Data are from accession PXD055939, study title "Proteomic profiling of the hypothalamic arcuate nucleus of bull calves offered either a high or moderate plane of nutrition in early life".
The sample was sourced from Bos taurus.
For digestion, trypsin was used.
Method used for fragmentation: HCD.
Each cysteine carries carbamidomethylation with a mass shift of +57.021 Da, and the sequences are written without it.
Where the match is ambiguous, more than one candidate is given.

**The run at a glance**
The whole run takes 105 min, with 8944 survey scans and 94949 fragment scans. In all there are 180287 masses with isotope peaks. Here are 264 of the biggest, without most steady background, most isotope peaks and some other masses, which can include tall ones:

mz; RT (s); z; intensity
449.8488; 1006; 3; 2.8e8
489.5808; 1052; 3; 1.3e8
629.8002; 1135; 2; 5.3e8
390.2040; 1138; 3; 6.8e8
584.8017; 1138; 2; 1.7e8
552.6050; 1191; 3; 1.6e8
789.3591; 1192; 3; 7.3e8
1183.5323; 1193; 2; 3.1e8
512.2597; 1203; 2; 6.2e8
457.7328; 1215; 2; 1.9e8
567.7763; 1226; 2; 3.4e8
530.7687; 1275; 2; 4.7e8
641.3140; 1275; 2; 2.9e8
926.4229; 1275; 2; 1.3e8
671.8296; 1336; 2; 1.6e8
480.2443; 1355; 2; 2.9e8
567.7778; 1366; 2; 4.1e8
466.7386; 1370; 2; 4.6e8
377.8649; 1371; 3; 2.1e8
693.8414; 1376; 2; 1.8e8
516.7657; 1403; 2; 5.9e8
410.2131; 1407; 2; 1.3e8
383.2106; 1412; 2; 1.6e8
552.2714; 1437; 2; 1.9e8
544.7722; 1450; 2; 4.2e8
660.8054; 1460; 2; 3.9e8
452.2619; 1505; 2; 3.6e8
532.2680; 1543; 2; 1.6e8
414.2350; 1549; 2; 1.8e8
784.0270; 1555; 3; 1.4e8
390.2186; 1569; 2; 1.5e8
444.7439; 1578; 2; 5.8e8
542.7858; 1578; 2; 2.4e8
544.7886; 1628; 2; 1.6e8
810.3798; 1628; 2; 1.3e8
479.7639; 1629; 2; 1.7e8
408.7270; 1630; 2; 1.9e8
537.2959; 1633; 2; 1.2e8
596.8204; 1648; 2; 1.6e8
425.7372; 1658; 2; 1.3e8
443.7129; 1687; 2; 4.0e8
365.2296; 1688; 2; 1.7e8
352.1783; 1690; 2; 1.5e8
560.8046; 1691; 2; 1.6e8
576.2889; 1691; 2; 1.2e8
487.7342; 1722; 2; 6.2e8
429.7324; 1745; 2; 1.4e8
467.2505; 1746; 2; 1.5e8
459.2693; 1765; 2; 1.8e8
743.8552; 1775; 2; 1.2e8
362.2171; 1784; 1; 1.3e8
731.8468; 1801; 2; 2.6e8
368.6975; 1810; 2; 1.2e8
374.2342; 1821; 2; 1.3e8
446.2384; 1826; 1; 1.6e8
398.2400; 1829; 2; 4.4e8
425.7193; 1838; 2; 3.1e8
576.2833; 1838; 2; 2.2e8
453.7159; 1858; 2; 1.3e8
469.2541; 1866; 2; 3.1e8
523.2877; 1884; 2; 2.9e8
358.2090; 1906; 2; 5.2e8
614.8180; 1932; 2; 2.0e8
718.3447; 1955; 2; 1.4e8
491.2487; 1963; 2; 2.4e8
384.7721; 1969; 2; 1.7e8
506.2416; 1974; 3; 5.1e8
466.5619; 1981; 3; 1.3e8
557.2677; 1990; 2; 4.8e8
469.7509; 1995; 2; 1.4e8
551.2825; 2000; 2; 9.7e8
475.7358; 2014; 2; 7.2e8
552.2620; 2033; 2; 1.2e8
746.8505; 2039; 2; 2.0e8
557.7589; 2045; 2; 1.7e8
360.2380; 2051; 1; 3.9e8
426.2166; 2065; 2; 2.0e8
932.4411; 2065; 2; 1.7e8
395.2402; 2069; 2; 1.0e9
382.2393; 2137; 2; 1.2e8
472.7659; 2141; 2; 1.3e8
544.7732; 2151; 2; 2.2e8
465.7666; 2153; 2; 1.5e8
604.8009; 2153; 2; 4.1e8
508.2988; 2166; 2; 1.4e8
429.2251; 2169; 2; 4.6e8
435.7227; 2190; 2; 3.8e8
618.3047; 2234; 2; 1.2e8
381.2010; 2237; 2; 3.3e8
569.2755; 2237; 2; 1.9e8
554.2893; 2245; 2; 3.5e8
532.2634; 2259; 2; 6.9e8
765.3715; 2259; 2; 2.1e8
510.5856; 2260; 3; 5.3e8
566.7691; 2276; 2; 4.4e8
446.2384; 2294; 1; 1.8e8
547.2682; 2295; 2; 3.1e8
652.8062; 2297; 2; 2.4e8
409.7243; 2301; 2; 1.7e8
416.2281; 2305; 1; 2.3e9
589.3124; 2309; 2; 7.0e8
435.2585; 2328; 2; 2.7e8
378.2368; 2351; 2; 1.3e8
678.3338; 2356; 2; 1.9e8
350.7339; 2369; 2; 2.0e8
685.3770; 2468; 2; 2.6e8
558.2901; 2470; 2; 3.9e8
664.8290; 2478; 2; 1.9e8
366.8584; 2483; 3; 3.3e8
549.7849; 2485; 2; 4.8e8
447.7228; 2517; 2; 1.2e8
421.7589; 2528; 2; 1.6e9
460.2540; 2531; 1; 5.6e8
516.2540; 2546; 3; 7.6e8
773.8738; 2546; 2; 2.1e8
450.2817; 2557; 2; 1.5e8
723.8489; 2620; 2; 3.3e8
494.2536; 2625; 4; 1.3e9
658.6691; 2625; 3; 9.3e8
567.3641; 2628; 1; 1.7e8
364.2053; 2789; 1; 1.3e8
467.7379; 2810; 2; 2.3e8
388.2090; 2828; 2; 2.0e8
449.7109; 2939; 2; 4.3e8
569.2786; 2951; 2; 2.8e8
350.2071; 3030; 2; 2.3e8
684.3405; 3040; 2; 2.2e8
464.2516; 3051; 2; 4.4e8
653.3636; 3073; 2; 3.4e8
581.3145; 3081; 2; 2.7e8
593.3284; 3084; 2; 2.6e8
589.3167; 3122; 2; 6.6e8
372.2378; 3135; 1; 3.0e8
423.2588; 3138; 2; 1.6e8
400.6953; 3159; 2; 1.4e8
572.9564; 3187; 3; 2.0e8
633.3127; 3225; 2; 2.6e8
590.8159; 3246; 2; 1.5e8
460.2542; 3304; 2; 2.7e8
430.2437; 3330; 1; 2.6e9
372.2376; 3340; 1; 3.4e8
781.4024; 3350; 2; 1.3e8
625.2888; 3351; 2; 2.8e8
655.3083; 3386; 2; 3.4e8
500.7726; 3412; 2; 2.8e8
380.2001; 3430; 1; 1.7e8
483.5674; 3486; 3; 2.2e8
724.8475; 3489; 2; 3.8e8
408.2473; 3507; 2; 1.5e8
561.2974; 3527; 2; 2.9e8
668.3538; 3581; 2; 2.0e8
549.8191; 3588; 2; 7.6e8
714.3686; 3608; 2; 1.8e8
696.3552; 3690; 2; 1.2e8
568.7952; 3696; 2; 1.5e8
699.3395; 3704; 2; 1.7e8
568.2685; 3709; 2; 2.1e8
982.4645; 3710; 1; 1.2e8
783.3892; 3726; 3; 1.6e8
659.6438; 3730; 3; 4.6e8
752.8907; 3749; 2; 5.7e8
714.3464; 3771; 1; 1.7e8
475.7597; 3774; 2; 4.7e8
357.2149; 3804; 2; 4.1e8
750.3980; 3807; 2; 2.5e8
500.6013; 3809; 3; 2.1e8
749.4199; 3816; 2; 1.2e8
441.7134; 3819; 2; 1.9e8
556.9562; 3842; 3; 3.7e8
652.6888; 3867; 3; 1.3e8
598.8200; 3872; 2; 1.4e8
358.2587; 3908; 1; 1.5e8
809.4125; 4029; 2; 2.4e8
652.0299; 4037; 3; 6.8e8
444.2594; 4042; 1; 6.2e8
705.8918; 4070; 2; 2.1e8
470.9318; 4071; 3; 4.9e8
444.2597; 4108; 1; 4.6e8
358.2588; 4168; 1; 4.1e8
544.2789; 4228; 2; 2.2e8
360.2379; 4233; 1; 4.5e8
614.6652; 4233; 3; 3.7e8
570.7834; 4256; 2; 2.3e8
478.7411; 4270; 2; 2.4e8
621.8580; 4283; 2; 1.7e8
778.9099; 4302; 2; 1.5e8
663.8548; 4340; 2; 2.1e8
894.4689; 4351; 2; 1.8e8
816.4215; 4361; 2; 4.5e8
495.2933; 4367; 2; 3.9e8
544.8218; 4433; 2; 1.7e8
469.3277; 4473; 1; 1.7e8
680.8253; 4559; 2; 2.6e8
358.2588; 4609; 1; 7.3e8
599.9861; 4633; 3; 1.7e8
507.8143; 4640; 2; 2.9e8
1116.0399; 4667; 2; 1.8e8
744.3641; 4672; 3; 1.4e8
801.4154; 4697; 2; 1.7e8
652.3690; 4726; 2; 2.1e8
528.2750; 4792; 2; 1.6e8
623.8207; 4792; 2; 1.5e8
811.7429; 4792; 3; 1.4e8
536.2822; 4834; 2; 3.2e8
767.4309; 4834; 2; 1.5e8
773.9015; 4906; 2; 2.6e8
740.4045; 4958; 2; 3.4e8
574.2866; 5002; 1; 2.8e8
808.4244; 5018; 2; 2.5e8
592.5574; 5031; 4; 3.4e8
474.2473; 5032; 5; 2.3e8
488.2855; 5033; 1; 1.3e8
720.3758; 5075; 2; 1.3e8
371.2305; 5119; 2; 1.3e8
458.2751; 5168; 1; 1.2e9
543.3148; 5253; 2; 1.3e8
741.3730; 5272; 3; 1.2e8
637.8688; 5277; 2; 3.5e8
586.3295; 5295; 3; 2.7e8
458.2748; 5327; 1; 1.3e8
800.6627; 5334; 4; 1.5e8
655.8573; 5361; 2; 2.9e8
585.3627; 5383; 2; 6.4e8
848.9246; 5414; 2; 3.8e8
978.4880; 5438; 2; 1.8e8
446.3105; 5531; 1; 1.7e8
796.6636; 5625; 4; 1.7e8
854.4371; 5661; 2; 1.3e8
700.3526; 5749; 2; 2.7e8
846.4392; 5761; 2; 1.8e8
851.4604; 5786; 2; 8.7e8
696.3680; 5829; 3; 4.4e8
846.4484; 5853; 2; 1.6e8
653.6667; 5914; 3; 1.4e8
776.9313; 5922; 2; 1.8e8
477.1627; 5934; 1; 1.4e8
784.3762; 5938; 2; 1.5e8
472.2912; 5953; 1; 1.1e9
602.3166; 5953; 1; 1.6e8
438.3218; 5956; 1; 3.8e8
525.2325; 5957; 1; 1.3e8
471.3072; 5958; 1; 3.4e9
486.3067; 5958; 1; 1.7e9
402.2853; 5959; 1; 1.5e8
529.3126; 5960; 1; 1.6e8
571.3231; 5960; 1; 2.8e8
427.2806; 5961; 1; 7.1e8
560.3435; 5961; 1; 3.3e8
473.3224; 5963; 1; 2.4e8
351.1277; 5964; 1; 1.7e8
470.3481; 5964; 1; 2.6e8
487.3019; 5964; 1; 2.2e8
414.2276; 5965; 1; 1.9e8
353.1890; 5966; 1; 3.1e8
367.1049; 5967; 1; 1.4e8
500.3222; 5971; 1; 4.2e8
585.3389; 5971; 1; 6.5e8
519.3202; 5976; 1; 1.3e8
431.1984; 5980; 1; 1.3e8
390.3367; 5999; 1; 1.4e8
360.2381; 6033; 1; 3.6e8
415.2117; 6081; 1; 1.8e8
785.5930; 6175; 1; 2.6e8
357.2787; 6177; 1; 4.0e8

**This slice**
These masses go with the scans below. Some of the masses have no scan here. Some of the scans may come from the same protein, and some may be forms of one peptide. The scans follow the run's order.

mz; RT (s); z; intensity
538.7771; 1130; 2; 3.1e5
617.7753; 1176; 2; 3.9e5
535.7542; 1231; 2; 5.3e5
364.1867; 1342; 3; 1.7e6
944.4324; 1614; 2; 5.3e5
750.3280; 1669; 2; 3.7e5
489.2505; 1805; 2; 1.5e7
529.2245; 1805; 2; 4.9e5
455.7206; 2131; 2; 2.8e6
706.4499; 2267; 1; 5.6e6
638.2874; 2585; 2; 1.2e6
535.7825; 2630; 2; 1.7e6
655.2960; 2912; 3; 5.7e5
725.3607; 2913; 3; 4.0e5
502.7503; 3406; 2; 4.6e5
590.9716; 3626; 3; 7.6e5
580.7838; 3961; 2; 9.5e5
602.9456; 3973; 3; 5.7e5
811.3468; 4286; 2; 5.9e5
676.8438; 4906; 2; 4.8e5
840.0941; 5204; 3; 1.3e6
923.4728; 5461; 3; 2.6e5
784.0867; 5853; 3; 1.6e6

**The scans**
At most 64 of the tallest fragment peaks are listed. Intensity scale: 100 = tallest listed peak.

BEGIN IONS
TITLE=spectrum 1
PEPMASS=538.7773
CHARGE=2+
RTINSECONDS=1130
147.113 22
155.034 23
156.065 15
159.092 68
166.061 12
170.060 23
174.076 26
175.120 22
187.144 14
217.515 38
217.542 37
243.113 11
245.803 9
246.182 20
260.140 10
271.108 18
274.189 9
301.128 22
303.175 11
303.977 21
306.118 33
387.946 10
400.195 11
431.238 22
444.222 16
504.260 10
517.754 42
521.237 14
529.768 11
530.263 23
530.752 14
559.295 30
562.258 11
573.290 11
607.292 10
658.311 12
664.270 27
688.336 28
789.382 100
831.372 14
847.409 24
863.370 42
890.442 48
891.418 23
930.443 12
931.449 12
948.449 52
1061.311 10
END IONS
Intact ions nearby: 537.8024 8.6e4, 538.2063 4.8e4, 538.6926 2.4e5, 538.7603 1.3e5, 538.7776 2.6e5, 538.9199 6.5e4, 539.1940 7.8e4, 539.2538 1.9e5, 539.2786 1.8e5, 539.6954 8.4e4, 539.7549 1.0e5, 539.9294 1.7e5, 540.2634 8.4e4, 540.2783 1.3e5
What it could be:
  KTDVEEEVK, near certain
Ions assigned: [(147.11, "y(1)"), (246.18, "y(2)"), (529.77, "precursor-H2O(2+)"), (530.26, "precursor-NH3(2+)"), (573.29, "b(5)"), (831.37, "b(7)"), (847.41, "y(7)"), (930.44, "b(8)"), (931.45, "b(8) 13C"), (948.45, "y(8)")]

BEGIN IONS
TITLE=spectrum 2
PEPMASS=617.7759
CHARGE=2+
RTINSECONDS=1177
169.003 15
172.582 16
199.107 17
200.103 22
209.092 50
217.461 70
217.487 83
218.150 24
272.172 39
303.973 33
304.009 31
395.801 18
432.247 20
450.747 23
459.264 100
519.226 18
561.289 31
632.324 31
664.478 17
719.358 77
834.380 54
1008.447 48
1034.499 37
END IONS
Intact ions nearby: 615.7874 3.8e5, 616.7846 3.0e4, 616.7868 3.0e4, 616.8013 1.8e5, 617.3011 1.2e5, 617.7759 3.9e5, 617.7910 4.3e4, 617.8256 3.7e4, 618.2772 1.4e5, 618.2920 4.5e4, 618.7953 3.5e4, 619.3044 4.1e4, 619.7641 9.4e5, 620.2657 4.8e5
What it could be:
  EPSSDSAEDVAK, near certain
Ions assigned: [(199.11, "a(2)"), (209.09, "b(2)-H2O"), (218.15, "y(2)"), (432.25, "y(4)"), (561.29, "y(5)"), (632.32, "y(6)"), (719.36, "y(7)"), (834.38, "y(8)"), (1008.45, "y(10)")]

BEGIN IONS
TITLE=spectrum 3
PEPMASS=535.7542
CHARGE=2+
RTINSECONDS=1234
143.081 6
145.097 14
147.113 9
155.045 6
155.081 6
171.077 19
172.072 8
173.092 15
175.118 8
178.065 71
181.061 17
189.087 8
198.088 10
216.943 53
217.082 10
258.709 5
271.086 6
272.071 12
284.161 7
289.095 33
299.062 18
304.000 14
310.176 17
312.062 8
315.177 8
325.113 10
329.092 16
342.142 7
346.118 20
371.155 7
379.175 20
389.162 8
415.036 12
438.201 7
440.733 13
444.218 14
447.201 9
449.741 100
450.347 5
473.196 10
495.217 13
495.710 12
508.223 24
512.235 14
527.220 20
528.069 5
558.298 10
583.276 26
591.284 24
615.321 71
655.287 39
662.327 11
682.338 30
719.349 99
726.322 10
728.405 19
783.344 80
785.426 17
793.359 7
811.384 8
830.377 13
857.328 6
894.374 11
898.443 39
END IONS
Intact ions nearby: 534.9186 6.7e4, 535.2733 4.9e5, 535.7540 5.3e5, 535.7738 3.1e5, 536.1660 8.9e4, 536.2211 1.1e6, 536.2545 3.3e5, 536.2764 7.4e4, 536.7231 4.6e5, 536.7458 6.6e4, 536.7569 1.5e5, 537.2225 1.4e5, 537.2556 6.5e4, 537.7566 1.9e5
What it could be:
  ATSEVASDYK, very likely
Ions assigned: [(145.10, "a(2)"), (147.11, "y(1)"), (155.08, "b(2)-H2O"), (173.09, "b(2)"), (310.18, "y(2)"), (371.16, "b(4)-H2O"), (389.16, "b(4)"), (512.24, "y(4)"), (583.28, "y(5)"), (682.34, "y(6)"), (811.38, "y(7)")]
Another precursor seems to contribute: CQGAFEGM(ox)R [z=2] - y(1) 175.12, b(2) 289.10, b(3) 346.12, y(3) 379.18, y(5) 655.29, y(6) 726.32, y(7) 783.34

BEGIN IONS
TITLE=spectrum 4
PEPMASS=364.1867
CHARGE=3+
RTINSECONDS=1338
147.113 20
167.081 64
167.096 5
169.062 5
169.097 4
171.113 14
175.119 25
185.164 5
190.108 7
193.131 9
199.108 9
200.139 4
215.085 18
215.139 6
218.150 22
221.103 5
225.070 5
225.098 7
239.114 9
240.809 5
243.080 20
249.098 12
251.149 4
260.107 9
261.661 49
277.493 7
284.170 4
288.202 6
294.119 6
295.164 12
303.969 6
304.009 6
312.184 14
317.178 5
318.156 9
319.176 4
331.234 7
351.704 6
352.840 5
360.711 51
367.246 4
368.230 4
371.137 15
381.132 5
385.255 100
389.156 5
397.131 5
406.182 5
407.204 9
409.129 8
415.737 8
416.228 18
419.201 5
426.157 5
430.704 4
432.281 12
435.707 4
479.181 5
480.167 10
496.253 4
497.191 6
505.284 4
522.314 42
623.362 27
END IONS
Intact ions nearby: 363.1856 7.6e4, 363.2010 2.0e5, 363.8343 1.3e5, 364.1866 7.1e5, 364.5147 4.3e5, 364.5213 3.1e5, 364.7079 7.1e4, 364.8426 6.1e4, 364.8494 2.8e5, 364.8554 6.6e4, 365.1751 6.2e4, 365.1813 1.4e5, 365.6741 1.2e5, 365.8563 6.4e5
What it could be: no reliable match

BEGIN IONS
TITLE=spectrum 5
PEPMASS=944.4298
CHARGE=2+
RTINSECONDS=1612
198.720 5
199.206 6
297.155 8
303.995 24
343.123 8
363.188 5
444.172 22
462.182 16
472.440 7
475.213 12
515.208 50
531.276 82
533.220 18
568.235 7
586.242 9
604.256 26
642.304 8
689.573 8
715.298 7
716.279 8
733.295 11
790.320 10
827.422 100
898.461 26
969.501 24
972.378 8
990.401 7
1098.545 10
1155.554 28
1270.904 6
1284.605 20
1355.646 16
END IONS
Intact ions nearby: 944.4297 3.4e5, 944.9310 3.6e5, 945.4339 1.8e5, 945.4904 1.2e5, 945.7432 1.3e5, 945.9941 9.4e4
What it could be:
  (ac)-SSSGTAAEGEAAPAQPASEK, near certain
Ions assigned: [(297.16, "int PAQ"), (343.12, "b(4)-H2O"), (363.19, "y(3)"), (444.17, "b(5)-H2O"), (462.18, "b(5)"), (515.21, "b(6)-H2O"), (531.28, "y(5)"), (533.22, "b(6)"), (586.24, "b(7)-H2O"), (604.26, "b(7)"), (642.30, "y(6)-NH3"), (733.30, "b(8)"), (790.32, "b(9)"), (827.42, "y(8)"), (898.46, "y(9)"), (969.50, "y(10)"), (990.40, "b(11)"), (1098.55, "y(11)"), (1155.55, "y(12)"), (1284.61, "y(13)"), (1355.65, "y(14)")]

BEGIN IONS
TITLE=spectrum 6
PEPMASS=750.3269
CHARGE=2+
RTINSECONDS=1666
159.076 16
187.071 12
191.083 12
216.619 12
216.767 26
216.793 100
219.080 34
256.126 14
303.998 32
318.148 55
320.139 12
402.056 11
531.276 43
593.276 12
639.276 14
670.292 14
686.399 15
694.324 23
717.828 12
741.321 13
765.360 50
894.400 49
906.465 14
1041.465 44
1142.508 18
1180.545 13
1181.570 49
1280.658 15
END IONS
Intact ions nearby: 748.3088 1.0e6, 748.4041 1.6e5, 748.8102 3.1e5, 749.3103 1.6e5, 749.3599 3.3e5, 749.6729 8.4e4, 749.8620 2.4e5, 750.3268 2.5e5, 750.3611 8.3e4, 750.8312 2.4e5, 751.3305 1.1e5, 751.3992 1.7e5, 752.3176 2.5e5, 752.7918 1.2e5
What it could be:
  GEGNTFEATSEETK, near certain
Ions assigned: [(159.08, "a(2)"), (187.07, "b(2)"), (593.28, "y(5)"), (694.32, "y(6)"), (741.32, "precursor-H2O(2+)"), (765.36, "y(7)"), (894.40, "y(8)"), (1041.47, "y(9)"), (1142.51, "y(10)")]

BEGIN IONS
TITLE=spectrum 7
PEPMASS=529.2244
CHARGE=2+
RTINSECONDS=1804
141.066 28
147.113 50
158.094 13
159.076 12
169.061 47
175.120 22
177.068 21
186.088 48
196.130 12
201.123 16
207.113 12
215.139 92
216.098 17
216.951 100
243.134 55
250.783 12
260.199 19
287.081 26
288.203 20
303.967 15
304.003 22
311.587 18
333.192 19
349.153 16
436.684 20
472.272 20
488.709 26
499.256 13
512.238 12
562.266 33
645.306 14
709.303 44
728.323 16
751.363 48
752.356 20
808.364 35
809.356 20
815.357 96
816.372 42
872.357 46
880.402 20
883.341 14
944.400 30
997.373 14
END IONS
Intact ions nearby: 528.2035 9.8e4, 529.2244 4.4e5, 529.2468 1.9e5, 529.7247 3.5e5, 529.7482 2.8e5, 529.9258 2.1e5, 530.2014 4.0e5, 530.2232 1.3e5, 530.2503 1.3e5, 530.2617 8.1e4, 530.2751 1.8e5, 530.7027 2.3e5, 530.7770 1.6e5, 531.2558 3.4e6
What it could be:
  ANYM(ox)DNWK, near certain
Ions assigned: [(147.11, "y(1)"), (158.09, "a(2)"), (169.06, "b(2)-NH3"), (186.09, "b(2)"), (333.19, "y(2)"), (349.15, "b(3)"), (436.68, "y(6)(2+)"), (562.27, "y(4)"), (709.30, "y(5)"), (808.36, "y(6)-CH4SO"), (872.36, "y(6)")]

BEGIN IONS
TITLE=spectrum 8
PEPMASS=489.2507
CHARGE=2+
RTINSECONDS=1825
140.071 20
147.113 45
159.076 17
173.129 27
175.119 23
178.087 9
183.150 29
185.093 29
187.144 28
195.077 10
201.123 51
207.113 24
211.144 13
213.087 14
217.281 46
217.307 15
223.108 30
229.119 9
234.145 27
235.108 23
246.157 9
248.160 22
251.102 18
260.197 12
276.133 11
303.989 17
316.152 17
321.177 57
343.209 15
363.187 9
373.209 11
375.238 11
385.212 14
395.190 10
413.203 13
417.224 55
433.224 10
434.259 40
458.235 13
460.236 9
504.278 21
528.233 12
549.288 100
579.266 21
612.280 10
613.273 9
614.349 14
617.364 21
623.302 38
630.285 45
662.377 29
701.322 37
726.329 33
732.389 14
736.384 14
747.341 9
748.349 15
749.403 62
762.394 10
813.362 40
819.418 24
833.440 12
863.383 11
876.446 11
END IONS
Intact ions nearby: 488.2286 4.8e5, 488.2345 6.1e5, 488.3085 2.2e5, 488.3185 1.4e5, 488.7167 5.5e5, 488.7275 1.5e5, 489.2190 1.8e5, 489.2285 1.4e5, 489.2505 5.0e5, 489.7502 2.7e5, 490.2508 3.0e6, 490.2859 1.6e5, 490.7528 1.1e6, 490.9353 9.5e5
What it could be:
  TGSDLEISR, very likely
Ions assigned: [(159.08, "b(2)"), (175.12, "y(1)"), (375.24, "y(3)"), (504.28, "y(4)"), (617.36, "y(5)"), (732.39, "y(6)"), (819.42, "y(7)"), (876.45, "y(8)")]

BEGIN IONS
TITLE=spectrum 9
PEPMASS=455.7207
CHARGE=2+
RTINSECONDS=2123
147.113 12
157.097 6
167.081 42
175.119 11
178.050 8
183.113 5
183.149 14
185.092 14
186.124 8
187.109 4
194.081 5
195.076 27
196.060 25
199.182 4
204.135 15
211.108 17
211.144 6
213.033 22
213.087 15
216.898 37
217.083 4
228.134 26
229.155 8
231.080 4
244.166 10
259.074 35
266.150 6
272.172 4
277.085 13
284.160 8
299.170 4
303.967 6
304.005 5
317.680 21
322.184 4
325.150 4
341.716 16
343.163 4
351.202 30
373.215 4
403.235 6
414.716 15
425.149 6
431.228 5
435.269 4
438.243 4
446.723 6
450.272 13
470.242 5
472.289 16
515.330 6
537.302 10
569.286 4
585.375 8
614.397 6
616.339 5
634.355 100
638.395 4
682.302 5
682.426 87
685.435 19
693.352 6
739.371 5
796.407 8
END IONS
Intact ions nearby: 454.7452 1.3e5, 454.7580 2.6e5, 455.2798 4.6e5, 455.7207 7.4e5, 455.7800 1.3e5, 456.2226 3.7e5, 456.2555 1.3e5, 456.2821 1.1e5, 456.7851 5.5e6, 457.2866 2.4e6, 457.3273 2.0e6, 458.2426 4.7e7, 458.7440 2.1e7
What it could be:
  EM(ox)PSVFGK, near certain
Ions assigned: [(147.11, "y(1)"), (186.12, "y(2)-H2O"), (187.11, "y(2)-NH3"), (204.14, "y(2)"), (213.09, "b(2)-CH4SO"), (259.07, "b(2)-H2O"), (266.15, "int PSV-H2O"), (277.09, "b(2)"), (284.16, "int PSV"), (317.68, "y(6)(2+)"), (351.20, "y(3)"), (431.23, "int PSVF"), (450.27, "y(4)"), (537.30, "y(5)"), (616.34, "y(6)-H2O"), (634.36, "y(6)")]

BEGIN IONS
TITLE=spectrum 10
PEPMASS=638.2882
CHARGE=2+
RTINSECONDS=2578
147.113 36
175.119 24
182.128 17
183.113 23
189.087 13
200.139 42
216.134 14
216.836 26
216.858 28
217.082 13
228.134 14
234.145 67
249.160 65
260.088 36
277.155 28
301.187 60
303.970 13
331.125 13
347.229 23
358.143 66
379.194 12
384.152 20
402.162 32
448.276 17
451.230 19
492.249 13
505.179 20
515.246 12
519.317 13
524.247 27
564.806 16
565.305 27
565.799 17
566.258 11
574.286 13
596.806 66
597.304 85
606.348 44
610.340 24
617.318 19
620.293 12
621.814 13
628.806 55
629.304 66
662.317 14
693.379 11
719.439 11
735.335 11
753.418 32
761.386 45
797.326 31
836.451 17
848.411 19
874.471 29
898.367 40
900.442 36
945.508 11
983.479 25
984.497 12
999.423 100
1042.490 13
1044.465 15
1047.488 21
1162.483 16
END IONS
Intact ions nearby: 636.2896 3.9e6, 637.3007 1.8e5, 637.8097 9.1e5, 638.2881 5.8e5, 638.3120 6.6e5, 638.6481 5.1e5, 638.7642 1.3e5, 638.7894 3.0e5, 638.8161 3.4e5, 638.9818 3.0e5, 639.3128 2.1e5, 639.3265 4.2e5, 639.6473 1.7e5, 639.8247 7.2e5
What it could be:
  IYTTCADFER, near certain
Ions assigned: [(175.12, "y(1)"), (249.16, "a(2)"), (277.16, "b(2)"), (451.23, "y(3)"), (566.26, "y(4)"), (797.33, "y(6)"), (898.37, "y(7)"), (999.42, "y(8)"), (1162.48, "y(9)")]
Another precursor seems to contribute: QVM(ox)M(ox)FSATLSK [z=2] - y(1) 147.11, b(2) 228.13, y(2) 234.15, y(3) 347.23, y(4) 448.28, y(5) 519.32, y(6) 606.35, y(7) 753.42, y(9) 1047.49

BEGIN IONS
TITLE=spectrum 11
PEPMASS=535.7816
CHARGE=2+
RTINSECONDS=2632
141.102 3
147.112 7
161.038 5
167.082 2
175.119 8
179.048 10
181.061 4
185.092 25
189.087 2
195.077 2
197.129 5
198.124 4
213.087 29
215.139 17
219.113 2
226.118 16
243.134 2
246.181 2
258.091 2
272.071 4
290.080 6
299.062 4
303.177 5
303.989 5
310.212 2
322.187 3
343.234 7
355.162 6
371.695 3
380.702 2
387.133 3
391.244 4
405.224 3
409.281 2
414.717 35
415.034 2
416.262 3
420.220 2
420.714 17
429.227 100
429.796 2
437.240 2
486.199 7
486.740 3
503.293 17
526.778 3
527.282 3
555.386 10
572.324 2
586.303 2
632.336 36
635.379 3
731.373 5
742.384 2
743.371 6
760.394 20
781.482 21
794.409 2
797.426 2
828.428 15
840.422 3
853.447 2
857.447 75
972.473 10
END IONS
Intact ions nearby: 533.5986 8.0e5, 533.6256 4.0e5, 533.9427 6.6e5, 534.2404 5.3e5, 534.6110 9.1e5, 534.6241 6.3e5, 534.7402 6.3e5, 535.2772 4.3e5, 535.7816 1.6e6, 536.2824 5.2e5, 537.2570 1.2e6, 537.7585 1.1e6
What it could be:
  EIPCEVPVK, very likely
Ions assigned: [(147.11, "y(1)"), (215.14, "a(2)"), (243.13, "b(2)"), (246.18, "y(2)"), (343.23, "y(3)"), (414.72, "y(7)(2+)"), (526.78, "precursor-H2O(2+)"), (527.28, "precursor-H2O(2+) 13C"), (731.37, "y(6)"), (828.43, "y(7)")]

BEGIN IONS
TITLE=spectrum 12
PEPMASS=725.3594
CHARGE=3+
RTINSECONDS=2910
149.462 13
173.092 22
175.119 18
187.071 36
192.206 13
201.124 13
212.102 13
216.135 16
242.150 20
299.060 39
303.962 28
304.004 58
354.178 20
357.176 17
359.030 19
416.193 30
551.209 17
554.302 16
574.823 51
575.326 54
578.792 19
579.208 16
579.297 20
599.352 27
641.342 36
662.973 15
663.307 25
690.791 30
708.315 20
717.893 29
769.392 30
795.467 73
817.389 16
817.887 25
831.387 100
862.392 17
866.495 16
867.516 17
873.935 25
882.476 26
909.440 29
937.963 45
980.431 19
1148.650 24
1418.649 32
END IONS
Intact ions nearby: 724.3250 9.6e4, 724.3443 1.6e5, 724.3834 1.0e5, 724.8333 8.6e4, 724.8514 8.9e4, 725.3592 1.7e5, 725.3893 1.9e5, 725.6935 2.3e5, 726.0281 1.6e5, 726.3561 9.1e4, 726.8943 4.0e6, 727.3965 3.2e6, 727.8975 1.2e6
What it could be:
  GEIGALSKPETM(ox)LPESENQK, very likely
Ions assigned: [(187.07, "b(2)"), (242.15, "int IGA"), (357.18, "b(4)"), (416.19, "y(7)(2+)"), (817.39, "y(14)(2+)"), (817.89, "y(14)(2+) 13C"), (831.39, "y(7)"), (873.94, "y(15)(2+)"), (909.44, "y(16)(2+)"), (937.96, "y(17)(2+)"), (1418.65, "y(12)")]

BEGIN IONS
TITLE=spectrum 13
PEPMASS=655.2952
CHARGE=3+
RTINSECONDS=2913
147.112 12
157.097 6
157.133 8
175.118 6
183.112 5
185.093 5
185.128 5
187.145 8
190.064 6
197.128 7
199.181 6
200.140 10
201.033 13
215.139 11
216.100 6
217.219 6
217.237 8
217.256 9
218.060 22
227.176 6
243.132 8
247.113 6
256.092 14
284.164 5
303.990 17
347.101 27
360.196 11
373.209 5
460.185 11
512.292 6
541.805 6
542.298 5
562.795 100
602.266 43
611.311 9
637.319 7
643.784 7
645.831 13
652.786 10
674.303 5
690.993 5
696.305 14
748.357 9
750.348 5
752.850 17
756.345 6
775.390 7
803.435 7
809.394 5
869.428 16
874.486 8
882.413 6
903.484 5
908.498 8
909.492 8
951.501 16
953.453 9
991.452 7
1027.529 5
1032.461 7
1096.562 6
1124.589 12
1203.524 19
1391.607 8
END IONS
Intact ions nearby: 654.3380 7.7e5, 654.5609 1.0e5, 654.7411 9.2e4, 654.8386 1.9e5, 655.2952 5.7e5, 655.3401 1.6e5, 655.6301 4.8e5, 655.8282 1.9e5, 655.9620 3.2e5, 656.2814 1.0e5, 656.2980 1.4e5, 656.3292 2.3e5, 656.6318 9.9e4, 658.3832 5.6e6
What it could be:
  GCEIISTPDQDHTDFTK, near certain
Ions assigned: [(147.11, "y(1)"), (190.06, "a(2)"), (218.06, "b(2)"), (347.10, "b(3)"), (460.19, "b(4)"), (602.27, "y(10)(2+)"), (611.31, "y(5)"), (643.78, "y(11)-H2O(2+)"), (652.79, "y(11)(2+)"), (696.31, "y(12)(2+)"), (748.36, "y(6)"), (752.85, "y(13)(2+)"), (809.39, "y(14)(2+)"), (991.45, "y(8)"), (1203.52, "y(10)"), (1391.61, "y(12)")]

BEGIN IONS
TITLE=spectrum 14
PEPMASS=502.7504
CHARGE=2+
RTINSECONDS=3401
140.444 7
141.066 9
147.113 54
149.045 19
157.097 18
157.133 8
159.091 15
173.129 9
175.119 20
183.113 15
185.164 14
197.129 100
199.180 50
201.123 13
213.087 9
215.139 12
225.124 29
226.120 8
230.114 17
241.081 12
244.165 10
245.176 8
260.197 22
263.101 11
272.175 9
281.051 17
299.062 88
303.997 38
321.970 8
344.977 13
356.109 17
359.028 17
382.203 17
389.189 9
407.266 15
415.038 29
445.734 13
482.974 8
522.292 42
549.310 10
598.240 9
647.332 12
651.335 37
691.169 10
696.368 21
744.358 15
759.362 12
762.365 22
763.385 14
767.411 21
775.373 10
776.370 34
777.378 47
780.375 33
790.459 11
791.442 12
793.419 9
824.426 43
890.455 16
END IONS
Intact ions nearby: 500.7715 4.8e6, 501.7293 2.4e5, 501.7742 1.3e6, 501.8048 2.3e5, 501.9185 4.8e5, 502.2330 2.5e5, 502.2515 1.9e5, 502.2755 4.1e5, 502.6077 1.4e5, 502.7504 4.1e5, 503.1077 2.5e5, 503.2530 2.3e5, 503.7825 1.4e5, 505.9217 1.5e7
What it could be:
  (pyro)-QELEDFIK, near certain
Ions assigned: [(147.11, "y(1)"), (213.09, "a(2)"), (241.08, "b(2)"), (260.20, "y(2)"), (407.27, "y(3)"), (522.29, "y(4)"), (598.24, "b(5)"), (651.34, "y(5)")]

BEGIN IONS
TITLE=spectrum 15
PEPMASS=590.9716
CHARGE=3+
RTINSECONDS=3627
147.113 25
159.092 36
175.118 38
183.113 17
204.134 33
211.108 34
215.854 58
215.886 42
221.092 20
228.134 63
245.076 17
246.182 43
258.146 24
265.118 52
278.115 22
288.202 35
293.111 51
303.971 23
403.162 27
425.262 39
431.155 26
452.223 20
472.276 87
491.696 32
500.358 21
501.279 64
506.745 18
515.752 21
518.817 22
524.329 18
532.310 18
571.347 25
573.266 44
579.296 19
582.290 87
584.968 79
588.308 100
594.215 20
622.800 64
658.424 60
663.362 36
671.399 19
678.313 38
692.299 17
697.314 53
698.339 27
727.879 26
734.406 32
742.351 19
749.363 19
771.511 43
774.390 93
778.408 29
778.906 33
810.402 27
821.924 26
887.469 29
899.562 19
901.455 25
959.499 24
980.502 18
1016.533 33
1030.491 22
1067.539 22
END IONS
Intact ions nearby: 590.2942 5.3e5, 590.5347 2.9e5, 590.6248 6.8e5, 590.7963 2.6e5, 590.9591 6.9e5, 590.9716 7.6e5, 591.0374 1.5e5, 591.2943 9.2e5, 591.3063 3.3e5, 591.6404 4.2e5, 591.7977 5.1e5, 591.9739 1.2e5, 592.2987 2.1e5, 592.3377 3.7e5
What it could be:
  QSTEDSSHQISALVLR, near certain
Ions assigned: [(175.12, "y(1)"), (288.20, "y(2)"), (491.70, "b(9)-H2O(2+)"), (500.36, "y(4)"), (518.82, "y(9)(2+)"), (584.97, "precursor-H2O(3+)"), (658.42, "y(6)"), (663.36, "y(12)(2+)"), (727.88, "y(13)(2+)"), (742.35, "b(14)(2+)"), (771.51, "y(7)"), (778.41, "y(14)(2+)"), (778.91, "y(14)(2+) 13C"), (821.92, "y(15)(2+)"), (899.56, "y(8)")]

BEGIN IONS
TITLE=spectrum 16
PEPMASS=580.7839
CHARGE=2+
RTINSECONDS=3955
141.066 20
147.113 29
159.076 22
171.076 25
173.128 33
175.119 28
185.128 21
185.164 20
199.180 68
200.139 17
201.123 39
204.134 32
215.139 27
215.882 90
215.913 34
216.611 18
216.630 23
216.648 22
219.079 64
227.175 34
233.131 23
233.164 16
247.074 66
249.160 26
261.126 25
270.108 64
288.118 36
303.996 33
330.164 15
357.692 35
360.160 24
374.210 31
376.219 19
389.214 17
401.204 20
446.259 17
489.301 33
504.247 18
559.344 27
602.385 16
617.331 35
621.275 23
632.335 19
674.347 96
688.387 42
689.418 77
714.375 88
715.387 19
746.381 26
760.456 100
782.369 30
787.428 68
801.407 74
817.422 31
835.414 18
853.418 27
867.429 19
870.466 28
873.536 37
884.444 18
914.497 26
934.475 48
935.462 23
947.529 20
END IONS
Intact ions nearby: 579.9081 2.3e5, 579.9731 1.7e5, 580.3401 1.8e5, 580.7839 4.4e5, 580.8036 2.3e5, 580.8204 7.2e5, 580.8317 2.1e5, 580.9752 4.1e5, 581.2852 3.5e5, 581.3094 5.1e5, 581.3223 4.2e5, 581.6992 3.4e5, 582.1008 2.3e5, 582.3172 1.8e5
What it could be:
  DMLSPVDIDR, near certain
Ions assigned: [(175.12, "y(1)"), (219.08, "a(2)"), (247.07, "b(2)"), (357.69, "y(6)(2+)"), (360.16, "b(3)"), (401.20, "y(7)(2+)"), (617.33, "y(5)"), (714.38, "y(6)"), (801.41, "y(7)"), (853.42, "b(8)-H2O"), (914.50, "y(8)")]

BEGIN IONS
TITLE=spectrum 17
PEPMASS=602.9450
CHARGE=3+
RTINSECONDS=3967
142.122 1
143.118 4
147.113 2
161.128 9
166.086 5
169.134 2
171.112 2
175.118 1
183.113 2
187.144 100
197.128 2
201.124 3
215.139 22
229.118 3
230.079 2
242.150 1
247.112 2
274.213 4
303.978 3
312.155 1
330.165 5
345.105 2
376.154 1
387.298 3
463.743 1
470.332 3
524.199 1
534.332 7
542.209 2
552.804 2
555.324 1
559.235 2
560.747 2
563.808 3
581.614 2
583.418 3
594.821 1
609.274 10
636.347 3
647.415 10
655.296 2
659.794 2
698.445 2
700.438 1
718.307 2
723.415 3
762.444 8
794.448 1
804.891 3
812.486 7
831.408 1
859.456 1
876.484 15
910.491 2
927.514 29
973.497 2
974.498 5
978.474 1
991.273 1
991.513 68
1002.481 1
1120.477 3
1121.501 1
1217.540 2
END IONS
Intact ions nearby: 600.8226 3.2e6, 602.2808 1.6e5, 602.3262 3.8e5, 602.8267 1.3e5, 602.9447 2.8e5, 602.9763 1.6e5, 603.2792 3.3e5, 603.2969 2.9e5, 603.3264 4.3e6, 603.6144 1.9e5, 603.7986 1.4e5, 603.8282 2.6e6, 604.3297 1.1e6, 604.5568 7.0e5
What it could be:
  VM(ox)ELTPPWEHYCTK, very likely
Ions assigned: [(147.11, "y(1)"), (183.11, "b(2)-CH4SO"), (247.11, "b(2)"), (312.16, "b(3)-CH4SO"), (376.15, "b(3)"), (560.75, "y(8)(2+)"), (581.61, "precursor-CH4SO(3+)"), (609.27, "y(9)(2+)"), (659.79, "y(10)(2+)"), (1217.54, "y(9)")]

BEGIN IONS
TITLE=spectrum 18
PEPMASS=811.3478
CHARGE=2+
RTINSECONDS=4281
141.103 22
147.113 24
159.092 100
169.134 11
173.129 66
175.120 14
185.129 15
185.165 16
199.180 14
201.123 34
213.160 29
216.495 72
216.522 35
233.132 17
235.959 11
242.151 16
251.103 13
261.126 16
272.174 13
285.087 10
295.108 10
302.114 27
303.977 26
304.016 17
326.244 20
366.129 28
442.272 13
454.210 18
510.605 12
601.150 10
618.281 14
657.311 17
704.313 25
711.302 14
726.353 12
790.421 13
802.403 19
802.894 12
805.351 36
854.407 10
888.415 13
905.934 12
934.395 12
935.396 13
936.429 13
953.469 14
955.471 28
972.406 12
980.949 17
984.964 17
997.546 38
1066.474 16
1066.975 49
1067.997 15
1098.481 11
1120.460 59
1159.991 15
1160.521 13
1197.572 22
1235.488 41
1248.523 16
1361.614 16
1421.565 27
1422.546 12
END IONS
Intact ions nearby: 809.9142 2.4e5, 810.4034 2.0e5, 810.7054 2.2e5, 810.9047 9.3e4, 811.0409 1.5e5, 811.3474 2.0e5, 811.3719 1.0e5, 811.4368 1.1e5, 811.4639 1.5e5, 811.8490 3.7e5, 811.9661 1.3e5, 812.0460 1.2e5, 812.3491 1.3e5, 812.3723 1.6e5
What it could be:
  SIWDGEETSYCFK, near certain
Ions assigned: [(147.11, "y(1)"), (159.09, "imm(W)"), (173.13, "a(2)"), (201.12, "b(2)"), (454.21, "y(3)"), (704.31, "y(5)"), (805.35, "y(6)"), (934.40, "y(7)"), (935.40, "y(7) 13C"), (1120.46, "y(9)"), (1235.49, "y(10)"), (1421.57, "y(11)")]

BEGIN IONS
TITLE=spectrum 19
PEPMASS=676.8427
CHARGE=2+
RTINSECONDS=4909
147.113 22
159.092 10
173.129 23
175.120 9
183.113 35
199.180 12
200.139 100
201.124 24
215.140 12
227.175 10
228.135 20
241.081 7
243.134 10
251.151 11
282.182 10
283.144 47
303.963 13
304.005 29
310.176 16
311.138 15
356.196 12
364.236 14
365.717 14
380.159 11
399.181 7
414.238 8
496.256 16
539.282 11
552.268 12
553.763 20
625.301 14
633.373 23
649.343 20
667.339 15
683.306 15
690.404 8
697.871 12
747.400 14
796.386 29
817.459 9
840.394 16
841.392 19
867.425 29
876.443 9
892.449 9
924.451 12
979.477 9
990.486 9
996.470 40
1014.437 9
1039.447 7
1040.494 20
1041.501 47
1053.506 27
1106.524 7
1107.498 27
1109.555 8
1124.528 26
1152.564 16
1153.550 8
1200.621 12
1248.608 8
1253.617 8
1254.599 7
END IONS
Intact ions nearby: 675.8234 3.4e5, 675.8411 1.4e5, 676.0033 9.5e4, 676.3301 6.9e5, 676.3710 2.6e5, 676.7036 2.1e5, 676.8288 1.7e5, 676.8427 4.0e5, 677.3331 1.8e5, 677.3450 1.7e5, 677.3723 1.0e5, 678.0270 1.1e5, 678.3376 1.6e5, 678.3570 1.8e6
What it could be:
  VTVEQLMFEEK, near certain
Ions assigned: [(147.11, "y(1)"), (173.13, "a(2)"), (183.11, "b(2)-H2O"), (201.12, "b(2)"), (282.18, "b(3)-H2O"), (539.28, "b(5)-H2O"), (552.27, "y(4)"), (683.31, "y(5)"), (796.39, "y(6)"), (924.45, "y(7)"), (1053.51, "y(8)"), (1152.56, "y(9)"), (1253.62, "y(10)")]
Another precursor seems to contribute: LHLPTAPPPLNEGESLVSR [z=3] - y(1) 175.12, b(2) 251.15, b(3) 364.24, b(6) 633.37, y(7) 747.40, y(8) 876.44, y(9) 990.49, y(11) 1200.62

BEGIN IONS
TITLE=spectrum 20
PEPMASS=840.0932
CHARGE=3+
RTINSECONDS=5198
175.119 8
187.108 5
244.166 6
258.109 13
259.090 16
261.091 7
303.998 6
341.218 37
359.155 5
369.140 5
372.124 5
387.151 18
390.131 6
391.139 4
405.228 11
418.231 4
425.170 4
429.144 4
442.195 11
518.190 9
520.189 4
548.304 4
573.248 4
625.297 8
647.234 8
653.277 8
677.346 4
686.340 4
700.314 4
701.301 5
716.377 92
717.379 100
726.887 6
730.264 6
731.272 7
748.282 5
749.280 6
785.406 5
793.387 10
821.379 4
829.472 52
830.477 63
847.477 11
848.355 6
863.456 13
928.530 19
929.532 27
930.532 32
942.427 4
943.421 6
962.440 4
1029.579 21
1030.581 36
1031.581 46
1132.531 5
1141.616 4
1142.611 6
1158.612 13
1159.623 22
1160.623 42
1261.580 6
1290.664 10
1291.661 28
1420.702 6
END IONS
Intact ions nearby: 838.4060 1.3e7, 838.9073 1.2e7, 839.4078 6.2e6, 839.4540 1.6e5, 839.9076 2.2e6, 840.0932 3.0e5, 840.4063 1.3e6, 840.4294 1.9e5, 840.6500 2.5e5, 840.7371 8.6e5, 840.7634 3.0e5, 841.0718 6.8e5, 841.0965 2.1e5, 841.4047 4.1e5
What it could be:
  QQEPAAPAPPEDVDLLGLEGSAVSK, toss-up
Ions assigned: [(369.14, "b(3)-NH3"), (548.30, "y(6)"), (625.30, "b(6)"), (677.35, "y(7)"), (793.39, "b(8)"), (863.46, "y(17)(2+)")]

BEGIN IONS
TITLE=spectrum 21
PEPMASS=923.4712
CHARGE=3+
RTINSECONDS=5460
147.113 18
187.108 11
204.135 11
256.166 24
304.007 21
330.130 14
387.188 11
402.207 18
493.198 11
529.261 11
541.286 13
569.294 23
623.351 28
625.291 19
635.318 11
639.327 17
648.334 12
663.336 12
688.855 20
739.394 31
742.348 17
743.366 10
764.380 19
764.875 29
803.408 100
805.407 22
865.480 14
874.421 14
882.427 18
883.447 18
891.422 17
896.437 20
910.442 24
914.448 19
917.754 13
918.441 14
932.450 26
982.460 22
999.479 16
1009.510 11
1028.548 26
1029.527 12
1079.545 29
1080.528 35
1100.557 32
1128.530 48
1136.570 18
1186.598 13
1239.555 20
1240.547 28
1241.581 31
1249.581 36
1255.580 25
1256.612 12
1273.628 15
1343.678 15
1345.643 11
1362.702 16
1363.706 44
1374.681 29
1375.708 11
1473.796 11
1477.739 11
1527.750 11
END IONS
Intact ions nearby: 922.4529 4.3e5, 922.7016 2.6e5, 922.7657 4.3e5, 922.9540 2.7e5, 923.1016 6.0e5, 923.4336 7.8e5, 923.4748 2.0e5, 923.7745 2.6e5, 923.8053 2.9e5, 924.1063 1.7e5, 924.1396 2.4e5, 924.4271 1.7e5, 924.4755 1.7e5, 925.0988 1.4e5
What it could be:
  LPSEAAPTELAQSVTSSAYLEPLHEK, very likely
Ions assigned: [(147.11, "y(1)"), (541.29, "y(9)-H2O(2+)"), (569.29, "b(6)"), (623.35, "y(5)"), (648.33, "b(7)-H2O"), (865.48, "y(7)"), (896.44, "b(9)"), (1009.51, "b(10)"), (1028.55, "y(8)"), (1100.56, "y(20)(2+)"), (1186.60, "y(10)"), (1256.61, "y(11)-NH3"), (1273.63, "y(11)"), (1374.68, "y(12)"), (1477.74, "b(15)-H2O")]
Another precursor seems to contribute: AYHEQLSVAEITNACFEPANQM(ox)VK [z=3] - y(5) 635.32, b(6) 742.35, y(7) 803.41, y(8) 932.45, b(10) 1128.53, y(10) 1239.56, b(14) 1527.75

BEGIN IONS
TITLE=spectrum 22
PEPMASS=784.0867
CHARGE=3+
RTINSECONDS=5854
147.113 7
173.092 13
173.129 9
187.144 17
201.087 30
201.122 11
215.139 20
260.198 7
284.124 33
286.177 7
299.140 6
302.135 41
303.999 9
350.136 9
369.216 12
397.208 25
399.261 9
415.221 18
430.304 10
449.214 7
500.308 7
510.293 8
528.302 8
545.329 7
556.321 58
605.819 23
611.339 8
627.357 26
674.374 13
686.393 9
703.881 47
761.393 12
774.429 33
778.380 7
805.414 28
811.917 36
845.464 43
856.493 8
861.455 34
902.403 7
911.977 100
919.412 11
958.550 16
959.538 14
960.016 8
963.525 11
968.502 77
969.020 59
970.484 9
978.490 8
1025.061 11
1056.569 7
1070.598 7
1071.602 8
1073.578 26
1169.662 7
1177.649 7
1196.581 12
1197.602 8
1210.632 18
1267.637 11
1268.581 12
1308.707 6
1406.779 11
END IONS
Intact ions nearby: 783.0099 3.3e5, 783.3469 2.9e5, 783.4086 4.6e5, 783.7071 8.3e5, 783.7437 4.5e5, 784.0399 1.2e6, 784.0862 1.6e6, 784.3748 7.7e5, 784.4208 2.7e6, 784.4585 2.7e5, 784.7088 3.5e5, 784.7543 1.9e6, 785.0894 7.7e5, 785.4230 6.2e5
What it could be:
  AETLLTVTDPVHDIAFAPNLGR, near certain
Ions assigned: [(173.09, "a(2)"), (173.13, "int TV-CO"), (201.09, "b(2)"), (201.12, "int TV"), (284.12, "b(3)-H2O"), (302.14, "b(3)"), (397.21, "b(4)-H2O"), (415.22, "b(4)"), (449.21, "int DPVH"), (500.31, "a(5)"), (510.29, "b(5)-H2O"), (528.30, "b(5)"), (556.32, "y(5)"), (605.82, "y(11)(2+)"), (611.34, "b(6)-H2O"), (627.36, "y(6)"), (703.88, "y(13)(2+)"), (761.39, "y(14)(2+)"), (774.43, "y(7)"), (811.92, "y(15)(2+)"), (845.46, "y(8)"), (861.46, "y(16)(2+)"), (911.98, "y(17)(2+)"), (958.55, "y(9)"), (960.02, "y(18)-NH3(2+)"), (1025.06, "y(19)(2+)"), (1073.58, "y(10)"), (1210.63, "y(11)")]
Another precursor seems to contribute: TIAIIAEGIPEALTR [z=2] - b(2) 215.14, b(3) 286.18, b(4) 399.26, y(8) 856.49, y(10) 1056.57

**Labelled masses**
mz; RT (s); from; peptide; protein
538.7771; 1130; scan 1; KTDVEEEVK; RABEP1
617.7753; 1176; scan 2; EPSSDSAEDVAK; SETD3
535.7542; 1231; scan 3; ATSEVASDYK; SPTBN4
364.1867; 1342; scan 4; no label; -
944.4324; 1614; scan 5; (ac)-SSSGTAAEGEAAPAQPASEK; DEK
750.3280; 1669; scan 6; GEGNTFEATSEETK; RTN3
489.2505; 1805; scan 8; TGSDLEISR; RTN3
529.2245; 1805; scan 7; ANYM(ox)DNWK; SEH1L
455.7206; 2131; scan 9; EM(ox)PSVFGK; EHD2
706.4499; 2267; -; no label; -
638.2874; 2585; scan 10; IYTTCADFER; DNAJC6
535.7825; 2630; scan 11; EIPCEVPVK; SLK
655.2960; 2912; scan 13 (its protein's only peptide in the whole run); GCEIISTPDQDHTDFTK; TPK1 (rests on one peptide)
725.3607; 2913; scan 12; GEIGALSKPETM(ox)LPESENQK; SLK
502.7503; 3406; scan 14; (pyro)-QELEDFIK; RABEP1
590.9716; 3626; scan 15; QSTEDSSHQISALVLR; RABEP1
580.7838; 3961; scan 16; DMLSPVDIDR; PLPP3
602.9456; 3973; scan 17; VM(ox)ELTPPWEHYCTK; DNAJC6
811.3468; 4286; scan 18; SIWDGEETSYCFK; SIX2
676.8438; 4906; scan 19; VTVEQLMFEEK; RABEP1
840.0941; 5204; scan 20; QQEPAAPAPPEDVDLLGLEGSAVSK (uncertain); DNAJC6, if the peptide is right
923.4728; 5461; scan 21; LPSEAAPTELAQSVTSSAYLEPLHEK; RTN3
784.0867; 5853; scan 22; AETLLTVTDPVHDIAFAPNLGR; SEH1L

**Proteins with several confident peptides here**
- Scans 1, 14, 15 and 19: 4 peptides of Rab GTPase-binding effector protein 1 (RABEP1, F1MQH8). These scans cover residues 337-345, 579-602 and 791-801 of its 862 residues.
- Scans 6, 8 and 21: 3 peptides of Reticulon (RTN3, A0AAA9SSQ7). These scans cover residues 610-635, 664-677 and 795-803 of its 1028 residues.
- Scans 7 and 22: 2 peptides of Nucleoporin SEH1 (SEH1L, A7YY75). These scans cover residues 212-233 and 307-314 of its 360 residues.
- Scans 10 and 17: 2 peptides of Auxilin (DNAJC6, Q27974). These scans cover residues 261-270 and 368-381 of its 910 residues. Scan 20 may belong here too.
- Scans 11 and 12: 2 peptides of non-specific serine/threonine protein kinase (SLK, G3X696). These scans cover residues 689-697 and 730-749 of its 1240 residues.